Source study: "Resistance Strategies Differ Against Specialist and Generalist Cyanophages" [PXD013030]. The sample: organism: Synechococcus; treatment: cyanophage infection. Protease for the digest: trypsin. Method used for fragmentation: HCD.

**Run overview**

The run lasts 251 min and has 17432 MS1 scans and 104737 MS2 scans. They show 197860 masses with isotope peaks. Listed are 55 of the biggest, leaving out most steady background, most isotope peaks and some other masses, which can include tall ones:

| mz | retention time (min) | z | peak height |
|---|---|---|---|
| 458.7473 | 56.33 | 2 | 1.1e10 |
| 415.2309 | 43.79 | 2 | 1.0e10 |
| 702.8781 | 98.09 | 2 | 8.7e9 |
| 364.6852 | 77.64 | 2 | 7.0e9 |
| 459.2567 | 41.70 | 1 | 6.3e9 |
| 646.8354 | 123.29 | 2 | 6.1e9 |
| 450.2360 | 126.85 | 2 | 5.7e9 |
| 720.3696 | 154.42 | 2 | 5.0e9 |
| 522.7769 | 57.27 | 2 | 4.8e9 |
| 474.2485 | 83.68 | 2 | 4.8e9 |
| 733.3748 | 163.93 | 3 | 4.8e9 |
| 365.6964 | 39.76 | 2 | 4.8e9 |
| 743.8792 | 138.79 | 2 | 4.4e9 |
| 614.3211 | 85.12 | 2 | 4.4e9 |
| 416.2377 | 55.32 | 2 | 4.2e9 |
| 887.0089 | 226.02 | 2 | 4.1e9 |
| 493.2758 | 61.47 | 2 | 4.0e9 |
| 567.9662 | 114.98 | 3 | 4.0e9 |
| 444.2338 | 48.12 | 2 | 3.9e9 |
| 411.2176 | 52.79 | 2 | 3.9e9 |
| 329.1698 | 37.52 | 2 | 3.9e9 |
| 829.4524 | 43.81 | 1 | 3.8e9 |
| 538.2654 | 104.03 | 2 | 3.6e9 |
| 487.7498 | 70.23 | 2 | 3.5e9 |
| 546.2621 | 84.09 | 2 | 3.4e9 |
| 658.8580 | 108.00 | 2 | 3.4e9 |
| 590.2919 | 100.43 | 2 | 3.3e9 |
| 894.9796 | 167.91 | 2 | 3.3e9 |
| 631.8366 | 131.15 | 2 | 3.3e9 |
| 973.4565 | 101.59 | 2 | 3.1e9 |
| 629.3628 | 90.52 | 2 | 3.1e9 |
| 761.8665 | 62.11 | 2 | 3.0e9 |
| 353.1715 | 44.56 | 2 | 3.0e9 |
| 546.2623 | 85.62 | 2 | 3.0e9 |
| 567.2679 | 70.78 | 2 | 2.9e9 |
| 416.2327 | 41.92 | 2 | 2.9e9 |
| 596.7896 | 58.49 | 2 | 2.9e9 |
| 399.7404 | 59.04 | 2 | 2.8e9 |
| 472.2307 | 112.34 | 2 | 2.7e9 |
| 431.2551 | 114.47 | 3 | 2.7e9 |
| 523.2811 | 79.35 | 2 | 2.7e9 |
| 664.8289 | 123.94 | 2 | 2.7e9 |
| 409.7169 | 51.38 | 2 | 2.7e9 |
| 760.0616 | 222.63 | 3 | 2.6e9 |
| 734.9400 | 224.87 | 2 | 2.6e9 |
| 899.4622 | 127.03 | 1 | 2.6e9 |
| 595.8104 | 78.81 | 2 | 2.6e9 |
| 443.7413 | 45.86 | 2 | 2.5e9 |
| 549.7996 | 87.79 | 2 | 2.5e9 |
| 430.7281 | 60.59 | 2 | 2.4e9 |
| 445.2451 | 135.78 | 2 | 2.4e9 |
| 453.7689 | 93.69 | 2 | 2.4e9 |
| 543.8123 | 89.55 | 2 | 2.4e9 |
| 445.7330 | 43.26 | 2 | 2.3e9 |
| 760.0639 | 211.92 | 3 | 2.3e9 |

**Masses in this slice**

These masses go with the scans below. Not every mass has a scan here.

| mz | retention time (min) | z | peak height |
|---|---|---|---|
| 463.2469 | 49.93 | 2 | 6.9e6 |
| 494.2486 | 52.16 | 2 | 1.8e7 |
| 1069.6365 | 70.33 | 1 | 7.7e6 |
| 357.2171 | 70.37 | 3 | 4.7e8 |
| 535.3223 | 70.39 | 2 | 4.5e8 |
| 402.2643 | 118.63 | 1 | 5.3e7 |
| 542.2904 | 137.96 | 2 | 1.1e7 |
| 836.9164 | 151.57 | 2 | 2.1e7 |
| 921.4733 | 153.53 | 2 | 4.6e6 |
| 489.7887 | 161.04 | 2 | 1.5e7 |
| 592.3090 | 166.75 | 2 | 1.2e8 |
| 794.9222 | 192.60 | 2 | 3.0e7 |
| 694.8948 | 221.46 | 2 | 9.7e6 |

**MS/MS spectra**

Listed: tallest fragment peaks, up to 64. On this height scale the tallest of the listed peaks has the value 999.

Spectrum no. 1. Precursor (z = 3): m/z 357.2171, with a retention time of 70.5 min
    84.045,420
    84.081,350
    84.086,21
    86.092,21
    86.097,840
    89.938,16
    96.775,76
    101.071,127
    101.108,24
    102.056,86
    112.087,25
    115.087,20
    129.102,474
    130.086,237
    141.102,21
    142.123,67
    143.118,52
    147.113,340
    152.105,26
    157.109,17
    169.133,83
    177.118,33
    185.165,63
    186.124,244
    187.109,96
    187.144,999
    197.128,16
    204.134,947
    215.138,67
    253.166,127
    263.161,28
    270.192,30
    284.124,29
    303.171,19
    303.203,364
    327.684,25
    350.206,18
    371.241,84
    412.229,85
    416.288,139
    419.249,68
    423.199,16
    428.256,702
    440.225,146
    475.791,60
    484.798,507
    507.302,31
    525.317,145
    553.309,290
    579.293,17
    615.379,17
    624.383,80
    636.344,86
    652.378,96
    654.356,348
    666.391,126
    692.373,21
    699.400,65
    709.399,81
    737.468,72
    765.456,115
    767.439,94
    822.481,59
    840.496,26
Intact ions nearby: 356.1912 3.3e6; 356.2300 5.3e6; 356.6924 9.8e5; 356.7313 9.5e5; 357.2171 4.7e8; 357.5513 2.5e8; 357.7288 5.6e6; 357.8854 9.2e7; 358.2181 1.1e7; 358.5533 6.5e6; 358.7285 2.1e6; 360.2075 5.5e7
Assigned peaks:
147.113,y1
204.134,y2
303.203,y3
152.105,y3++
416.288,y4
484.798,y9++
525.317,b5
263.161,b5++
654.356,b6
327.684,b6++
767.439,b7
129.102,y1-H2O
130.086,y1-NH3
186.124,y2-H2O
187.109,y2-NH3
475.791,y9-H2O++
507.302,b5-H2O
636.344,b6-H2O
84.045,immonium E-H2O
84.081,immonium K-NH3
86.097,immonium L/I
101.108,immonium K
102.056,immonium E
112.087,immonium R-NH3
Putative peptide: TVRPAEIVGK
Confidence: confident, 99%

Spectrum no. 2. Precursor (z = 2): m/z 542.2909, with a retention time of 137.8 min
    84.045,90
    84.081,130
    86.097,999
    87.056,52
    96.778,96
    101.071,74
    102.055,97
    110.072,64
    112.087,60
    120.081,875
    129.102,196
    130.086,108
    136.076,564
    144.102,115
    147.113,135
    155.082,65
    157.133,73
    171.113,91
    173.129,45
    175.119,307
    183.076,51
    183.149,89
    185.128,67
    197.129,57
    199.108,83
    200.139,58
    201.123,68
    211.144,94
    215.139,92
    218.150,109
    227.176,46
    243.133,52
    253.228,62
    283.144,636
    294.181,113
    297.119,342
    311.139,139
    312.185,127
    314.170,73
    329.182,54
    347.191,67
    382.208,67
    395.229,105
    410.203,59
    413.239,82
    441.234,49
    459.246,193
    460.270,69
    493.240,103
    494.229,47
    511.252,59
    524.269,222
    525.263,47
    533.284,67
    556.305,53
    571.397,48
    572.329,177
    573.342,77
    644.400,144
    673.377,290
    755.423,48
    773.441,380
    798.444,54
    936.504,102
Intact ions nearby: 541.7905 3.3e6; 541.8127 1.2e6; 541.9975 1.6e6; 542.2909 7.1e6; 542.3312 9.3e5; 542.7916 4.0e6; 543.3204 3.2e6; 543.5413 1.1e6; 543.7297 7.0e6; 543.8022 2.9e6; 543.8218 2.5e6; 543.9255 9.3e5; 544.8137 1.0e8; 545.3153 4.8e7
Assigned peaks:
147.113,y1
218.150,y2
347.191,y3
644.400,y6
773.441,y7
936.504,y8
311.139,b2
129.102,y1-H2O
130.086,y1-NH3
200.139,y2-H2O
201.123,y2-NH3
329.182,y3-H2O
755.423,y7-H2O
283.144,a2
533.284,prec-H2O++
157.133,internal-AL-CO
185.128,internal-AL
215.139,internal-LE-CO
227.176,internal-LL
243.133,internal-LE
314.170,internal-EAL
84.045,immonium E-H2O
84.081,immonium K-NH3
86.097,immonium L/I
102.055,immonium E
120.081,immonium F
136.076,immonium Y
Putative peptide: FYEALLEAK
Confidence: confident, 99%

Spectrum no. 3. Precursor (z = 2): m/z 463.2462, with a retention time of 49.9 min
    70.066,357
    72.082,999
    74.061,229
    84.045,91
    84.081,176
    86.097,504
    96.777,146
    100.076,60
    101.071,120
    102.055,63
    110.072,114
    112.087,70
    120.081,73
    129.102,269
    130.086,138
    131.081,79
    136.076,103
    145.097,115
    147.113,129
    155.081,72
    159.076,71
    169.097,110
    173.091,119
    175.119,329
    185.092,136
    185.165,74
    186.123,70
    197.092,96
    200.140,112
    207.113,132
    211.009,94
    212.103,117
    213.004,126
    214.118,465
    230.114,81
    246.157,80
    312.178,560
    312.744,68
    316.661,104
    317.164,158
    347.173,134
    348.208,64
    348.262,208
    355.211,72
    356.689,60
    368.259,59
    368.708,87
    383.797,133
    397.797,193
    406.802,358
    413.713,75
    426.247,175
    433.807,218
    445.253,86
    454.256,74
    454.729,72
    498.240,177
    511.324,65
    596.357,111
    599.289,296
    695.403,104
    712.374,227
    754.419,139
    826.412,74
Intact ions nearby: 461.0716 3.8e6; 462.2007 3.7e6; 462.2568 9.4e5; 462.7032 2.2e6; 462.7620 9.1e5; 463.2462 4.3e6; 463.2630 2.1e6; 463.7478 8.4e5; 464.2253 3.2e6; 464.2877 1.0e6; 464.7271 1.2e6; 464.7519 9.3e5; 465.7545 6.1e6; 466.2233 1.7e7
Assigned peaks:
175.119,y1
312.178,y2
498.240,y4
599.289,y5
712.374,y6
356.689,y6++
826.412,y7
413.713,y7++
214.118,b2
197.092,b2-NH3
186.123,a2
454.729,prec-NH3++
145.097,internal-TA-CO
155.081,internal-TA-H2O
173.091,internal-TA
72.082,immonium V
74.061,immonium T
86.097,immonium L/I
110.072,immonium H
112.087,immonium R-NH3
Putative peptide: VNLTADHR
Confidence: confident, 99%

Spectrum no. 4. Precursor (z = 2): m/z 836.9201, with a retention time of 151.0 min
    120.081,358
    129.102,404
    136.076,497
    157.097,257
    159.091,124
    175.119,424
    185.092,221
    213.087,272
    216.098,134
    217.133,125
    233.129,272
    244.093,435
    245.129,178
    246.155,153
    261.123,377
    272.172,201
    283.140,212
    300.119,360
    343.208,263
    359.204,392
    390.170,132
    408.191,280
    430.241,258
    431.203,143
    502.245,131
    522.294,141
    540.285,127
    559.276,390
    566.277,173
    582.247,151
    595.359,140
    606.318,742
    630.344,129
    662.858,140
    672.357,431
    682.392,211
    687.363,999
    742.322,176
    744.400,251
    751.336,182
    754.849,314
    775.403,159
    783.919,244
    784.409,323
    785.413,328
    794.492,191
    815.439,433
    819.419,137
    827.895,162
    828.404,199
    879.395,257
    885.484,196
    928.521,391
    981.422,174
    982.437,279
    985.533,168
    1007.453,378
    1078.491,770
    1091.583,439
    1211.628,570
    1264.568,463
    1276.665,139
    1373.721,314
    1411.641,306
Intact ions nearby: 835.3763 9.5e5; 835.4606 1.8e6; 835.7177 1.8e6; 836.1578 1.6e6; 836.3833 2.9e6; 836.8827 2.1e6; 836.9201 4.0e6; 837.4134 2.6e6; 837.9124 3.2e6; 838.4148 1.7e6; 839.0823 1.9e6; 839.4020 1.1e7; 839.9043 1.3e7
Assigned peaks:
175.119,y1
246.155,y2
343.208,y3
430.241,y4
744.400,y7
815.439,y8
928.521,y9
1091.583,y10
1276.665,y12
1373.721,y13
687.363,y13++
185.092,b2
300.119,b3
582.247,b6
157.097,a2
828.404,prec-NH3++
283.140,internal-PGQ
136.076,immonium Y
Putative peptide: SPDPGQYIANSLSPAR
Confidence: confident, 99%

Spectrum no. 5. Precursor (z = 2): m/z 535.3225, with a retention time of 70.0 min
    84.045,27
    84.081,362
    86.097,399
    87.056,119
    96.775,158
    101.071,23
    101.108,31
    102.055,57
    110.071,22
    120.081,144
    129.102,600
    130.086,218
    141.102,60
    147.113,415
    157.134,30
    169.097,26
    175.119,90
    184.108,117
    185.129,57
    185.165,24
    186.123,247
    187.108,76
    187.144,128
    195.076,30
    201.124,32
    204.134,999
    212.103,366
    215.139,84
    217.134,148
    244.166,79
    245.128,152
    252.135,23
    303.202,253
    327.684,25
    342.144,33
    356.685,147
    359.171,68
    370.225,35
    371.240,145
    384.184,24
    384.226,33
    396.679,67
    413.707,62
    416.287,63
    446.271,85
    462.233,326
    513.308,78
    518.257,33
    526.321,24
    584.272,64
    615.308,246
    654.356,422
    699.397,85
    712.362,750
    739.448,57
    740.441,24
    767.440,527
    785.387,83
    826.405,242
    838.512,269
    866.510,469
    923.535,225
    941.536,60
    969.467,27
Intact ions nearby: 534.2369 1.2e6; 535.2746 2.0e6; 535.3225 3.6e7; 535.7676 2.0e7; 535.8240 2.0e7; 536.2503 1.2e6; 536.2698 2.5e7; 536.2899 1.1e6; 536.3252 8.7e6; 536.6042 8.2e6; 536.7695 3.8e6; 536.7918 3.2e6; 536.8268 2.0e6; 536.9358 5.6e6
Same neutral mass as scan 1, at another charge and at about the same time. Recurring here: that scan's b6, b6++, b7, y1, y2, y3 and y4.
Assigned peaks:
147.113,y1
204.134,y2
303.202,y3
416.287,y4
201.124,b2
654.356,b6
327.684,b6++
767.440,b7
384.226,b7++
866.510,b8
923.535,b9
129.102,y1-H2O
130.086,y1-NH3
186.123,y2-H2O
187.108,y2-NH3
739.448,a7
838.512,a8
526.321,prec-H2O++
141.102,internal-PA-CO
169.097,internal-PA
84.045,immonium E-H2O
84.081,immonium K-NH3
86.097,immonium L/I
101.108,immonium K
102.055,immonium E
740.441,a7 isotope
Putative peptide: TVRPAEIVGK
Confidence: confident, 99%

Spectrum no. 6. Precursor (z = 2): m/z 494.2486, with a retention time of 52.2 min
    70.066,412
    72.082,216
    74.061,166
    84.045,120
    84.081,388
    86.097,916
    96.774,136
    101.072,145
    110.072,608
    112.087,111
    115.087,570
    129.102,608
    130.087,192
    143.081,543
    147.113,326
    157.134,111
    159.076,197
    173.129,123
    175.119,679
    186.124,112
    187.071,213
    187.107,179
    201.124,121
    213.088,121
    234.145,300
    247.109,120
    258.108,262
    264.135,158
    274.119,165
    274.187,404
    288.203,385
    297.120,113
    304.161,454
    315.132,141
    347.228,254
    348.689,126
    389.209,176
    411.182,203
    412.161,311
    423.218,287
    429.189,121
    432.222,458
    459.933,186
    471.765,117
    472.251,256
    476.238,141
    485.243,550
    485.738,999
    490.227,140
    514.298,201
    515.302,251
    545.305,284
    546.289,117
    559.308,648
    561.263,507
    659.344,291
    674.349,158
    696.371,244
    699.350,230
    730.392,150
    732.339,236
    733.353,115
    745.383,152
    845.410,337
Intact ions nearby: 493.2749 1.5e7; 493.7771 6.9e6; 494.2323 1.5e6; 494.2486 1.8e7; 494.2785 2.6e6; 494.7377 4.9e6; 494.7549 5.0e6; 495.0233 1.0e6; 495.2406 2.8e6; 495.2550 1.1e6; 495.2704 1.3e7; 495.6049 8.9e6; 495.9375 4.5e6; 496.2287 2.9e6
Assigned peaks:
175.119,y1
274.187,y2
545.305,y5
659.344,y6
845.410,y8
143.081,b2
258.108,b3
115.087,a2
485.243,prec-H2O++
485.738,prec-NH3++
72.082,immonium V
112.087,immonium R-NH3
Putative peptide: AADANGVDVR
Confidence: confident, 99%

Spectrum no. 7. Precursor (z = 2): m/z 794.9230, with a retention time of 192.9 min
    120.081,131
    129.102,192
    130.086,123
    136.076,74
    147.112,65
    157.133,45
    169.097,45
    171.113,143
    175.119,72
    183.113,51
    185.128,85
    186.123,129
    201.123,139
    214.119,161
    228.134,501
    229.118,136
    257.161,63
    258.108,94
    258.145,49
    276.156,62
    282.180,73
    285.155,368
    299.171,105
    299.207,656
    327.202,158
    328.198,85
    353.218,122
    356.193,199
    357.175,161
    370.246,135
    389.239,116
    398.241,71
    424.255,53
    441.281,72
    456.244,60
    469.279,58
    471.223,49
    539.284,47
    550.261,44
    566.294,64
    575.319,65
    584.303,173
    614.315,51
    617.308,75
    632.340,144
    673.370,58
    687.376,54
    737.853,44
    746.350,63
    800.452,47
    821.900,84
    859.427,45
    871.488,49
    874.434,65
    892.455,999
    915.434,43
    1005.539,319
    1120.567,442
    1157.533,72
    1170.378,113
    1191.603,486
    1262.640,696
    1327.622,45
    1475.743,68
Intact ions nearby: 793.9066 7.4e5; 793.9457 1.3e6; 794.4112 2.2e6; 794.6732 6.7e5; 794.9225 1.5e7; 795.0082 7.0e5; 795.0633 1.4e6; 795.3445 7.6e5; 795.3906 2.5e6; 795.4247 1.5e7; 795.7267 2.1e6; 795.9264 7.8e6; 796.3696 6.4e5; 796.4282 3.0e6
Assigned peaks:
147.112,y1
276.156,y2
389.239,y3
575.319,y4
632.340,y5
892.455,y7
1005.539,y8
1120.567,y9
1191.603,y10
1262.640,y11
1475.743,y14
171.113,b2
228.134,b3
327.202,b4
398.241,b5
469.279,b6
584.303,b7
129.102,y1-H2O
130.086,y1-NH3
258.145,y2-H2O
566.294,b7-H2O
299.207,a4
370.246,a5
441.281,a6
201.123,internal-DL-CO
214.119,internal-GGV
229.118,internal-DL
258.108,internal-AAD
285.155,internal-GGVA
299.171,internal-GVAA
357.175,internal-VAAD
617.308,internal-PYGWL
746.350,internal-PYGWLE
136.076,immonium Y
Putative peptide: IGGVAADLPYGWLEK
Confidence: confident, 99%

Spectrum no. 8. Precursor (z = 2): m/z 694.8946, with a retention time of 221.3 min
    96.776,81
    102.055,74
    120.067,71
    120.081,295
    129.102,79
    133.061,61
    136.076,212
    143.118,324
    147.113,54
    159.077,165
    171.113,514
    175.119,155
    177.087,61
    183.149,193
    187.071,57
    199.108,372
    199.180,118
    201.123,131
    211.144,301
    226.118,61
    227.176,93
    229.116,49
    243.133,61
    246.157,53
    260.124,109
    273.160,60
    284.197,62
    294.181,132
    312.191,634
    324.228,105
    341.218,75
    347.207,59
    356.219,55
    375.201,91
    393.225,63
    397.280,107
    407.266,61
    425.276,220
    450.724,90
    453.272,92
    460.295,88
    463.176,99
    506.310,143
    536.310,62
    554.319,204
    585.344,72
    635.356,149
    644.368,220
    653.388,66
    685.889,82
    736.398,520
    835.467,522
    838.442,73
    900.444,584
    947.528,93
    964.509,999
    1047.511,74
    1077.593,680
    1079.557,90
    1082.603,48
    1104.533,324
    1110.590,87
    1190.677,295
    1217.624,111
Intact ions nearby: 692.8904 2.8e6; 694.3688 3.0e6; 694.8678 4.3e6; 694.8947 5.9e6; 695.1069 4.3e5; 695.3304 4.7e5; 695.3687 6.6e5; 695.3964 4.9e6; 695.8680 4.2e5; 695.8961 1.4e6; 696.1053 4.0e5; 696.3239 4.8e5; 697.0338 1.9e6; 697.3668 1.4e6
Assigned peaks:
175.119,y1
246.157,y2
393.225,y3
506.310,y4
635.356,y5
736.398,y6
835.467,y7
964.509,y8
1077.593,y9
1190.677,y10
644.368,y11++
199.108,b2
312.191,b3
425.276,b4
554.319,b5
653.388,b6
294.181,b3-H2O
407.266,b4-H2O
536.310,b5-H2O
171.113,a2
284.197,a3
397.280,a4
685.889,prec-H2O++
183.149,internal-PL-CO
199.180,internal-LL-CO
201.123,internal-VT
211.144,internal-PL
227.176,internal-LL
229.116,internal-EV
243.133,internal-LE
324.228,internal-PLL
356.219,internal-LLE
453.272,internal-PLLE
102.055,immonium E
120.081,immonium F
Putative peptide: TPLLEVTELFAR
Confidence: confident, 99%

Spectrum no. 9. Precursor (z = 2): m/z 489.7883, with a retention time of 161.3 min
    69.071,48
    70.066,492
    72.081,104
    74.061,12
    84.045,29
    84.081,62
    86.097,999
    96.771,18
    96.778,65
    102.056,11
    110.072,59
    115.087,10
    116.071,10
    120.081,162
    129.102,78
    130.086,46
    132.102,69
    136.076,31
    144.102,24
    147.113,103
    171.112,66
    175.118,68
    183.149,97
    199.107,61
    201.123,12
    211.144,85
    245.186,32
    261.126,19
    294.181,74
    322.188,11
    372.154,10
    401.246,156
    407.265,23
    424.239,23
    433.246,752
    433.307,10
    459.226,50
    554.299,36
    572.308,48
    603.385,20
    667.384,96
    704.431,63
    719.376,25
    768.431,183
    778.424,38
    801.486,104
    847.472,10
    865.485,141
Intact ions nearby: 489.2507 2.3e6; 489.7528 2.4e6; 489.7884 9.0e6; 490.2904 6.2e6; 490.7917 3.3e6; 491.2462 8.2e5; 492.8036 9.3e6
Assigned peaks:
147.113,y1
294.181,y2
407.265,y3
554.299,y4
667.384,y5
768.431,y6
865.485,y7
433.246,y7++
211.144,b2
572.308,b5
129.102,y1-H2O
130.086,y1-NH3
603.385,y5-CH4SO
704.431,y6-CH4SO
801.486,y7-CH4SO
847.472,y7-H2O
401.246,y7-CH4SO++
424.239,y7-H2O++
183.149,a2
171.112,internal-PT-CO
199.107,internal-PT
261.126,internal-LM[Oxidation]
459.226,internal-PTLM[Oxidation]
719.376,internal-PTLM[Oxidation]IF
70.066,immonium P
74.061,immonium T
84.081,immonium K-NH3
86.097,immonium L/I
120.081,immonium F
Putative peptide: IPTLM[Oxidation]IFK
Confidence: confident, 99%

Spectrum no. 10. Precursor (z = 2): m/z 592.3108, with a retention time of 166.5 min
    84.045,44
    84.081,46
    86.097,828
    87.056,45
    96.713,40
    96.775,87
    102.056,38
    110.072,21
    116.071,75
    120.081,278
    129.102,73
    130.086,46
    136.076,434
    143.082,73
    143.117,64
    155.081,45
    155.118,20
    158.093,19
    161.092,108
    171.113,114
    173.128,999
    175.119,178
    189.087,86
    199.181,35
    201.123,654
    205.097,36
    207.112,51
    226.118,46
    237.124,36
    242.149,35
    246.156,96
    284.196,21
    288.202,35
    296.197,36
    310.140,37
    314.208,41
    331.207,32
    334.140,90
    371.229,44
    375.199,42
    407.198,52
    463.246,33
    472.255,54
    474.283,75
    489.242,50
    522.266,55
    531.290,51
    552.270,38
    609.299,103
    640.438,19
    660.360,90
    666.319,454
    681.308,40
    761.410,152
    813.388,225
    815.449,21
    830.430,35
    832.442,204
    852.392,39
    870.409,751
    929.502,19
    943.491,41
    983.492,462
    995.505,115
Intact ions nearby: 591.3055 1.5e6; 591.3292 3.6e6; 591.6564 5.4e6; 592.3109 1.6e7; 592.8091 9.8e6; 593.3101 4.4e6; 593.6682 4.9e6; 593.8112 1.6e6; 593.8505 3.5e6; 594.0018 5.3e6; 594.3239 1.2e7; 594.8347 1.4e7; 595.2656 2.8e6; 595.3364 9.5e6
Assigned peaks:
175.119,y1
246.156,y2
375.199,y3
522.266,y4
609.299,y5
666.319,y6
813.388,y7
407.198,y7++
870.409,y8
983.492,y9
201.123,b2
314.208,b3
371.229,b4
158.093,y1-NH3
852.392,y8-H2O
296.197,b3-H2O
173.128,a2
143.117,internal-LG-CO
171.113,internal-LG
205.097,internal-GF
84.045,immonium E-H2O
86.097,immonium L/I
102.056,immonium E
120.081,immonium F
Putative peptide: TVLGFGSFEAR
Confidence: possible, 60%
Runners-up: TLVGFGSFEAR [unlikely, 15%]; something unlisted [unlikely, 25%]
Two adjacent residues could be the other way round.

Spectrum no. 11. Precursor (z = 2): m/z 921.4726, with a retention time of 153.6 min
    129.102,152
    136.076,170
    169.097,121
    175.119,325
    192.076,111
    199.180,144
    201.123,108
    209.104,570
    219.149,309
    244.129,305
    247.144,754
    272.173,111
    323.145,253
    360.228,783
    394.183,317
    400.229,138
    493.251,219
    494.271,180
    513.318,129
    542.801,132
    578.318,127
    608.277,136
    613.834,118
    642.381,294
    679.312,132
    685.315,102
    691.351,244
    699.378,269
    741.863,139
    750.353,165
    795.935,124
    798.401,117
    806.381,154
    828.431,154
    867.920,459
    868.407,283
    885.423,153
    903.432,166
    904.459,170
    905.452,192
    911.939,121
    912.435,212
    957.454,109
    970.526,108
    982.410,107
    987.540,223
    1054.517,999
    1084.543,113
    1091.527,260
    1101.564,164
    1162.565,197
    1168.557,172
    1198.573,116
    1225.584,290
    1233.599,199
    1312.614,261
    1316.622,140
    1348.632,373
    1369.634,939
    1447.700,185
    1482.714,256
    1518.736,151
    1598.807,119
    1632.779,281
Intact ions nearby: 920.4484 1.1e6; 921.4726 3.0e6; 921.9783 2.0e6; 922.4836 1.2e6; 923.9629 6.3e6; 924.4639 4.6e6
Assigned peaks:
244.129,y2
400.229,y3
513.318,y4
699.378,y6
828.431,y7
957.454,y8
1054.517,y9
1168.557,y10
1225.584,y11
1312.614,y12
1369.634,y13
685.315,y13++
1482.714,y14
741.863,y14++
798.401,y15++
247.144,b2
360.228,b3
1598.807,b15
219.149,a2
Putative peptide: FVLIGSGNPEEGELRPQ
Confidence: confident, 99%

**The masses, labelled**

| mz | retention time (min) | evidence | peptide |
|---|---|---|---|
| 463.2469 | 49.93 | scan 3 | VNLTADHR |
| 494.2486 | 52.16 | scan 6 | AADANGVDVR |
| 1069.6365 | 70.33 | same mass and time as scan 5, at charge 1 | TVRPAEIVGK |
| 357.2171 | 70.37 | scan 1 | TVRPAEIVGK |
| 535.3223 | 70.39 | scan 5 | TVRPAEIVGK |
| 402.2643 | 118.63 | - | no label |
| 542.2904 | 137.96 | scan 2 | FYEALLEAK |
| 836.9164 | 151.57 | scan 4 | SPDPGQYIANSLSPAR |
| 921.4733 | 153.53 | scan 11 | FVLIGSGNPEEGELRPQ |
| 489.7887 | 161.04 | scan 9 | IPTLM[Oxidation]IFK |
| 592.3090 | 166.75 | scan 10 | TVLGFGSFEAR (uncertain) |
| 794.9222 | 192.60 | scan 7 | IGGVAADLPYGWLEK |
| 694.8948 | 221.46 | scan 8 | TPLLEVTELFAR |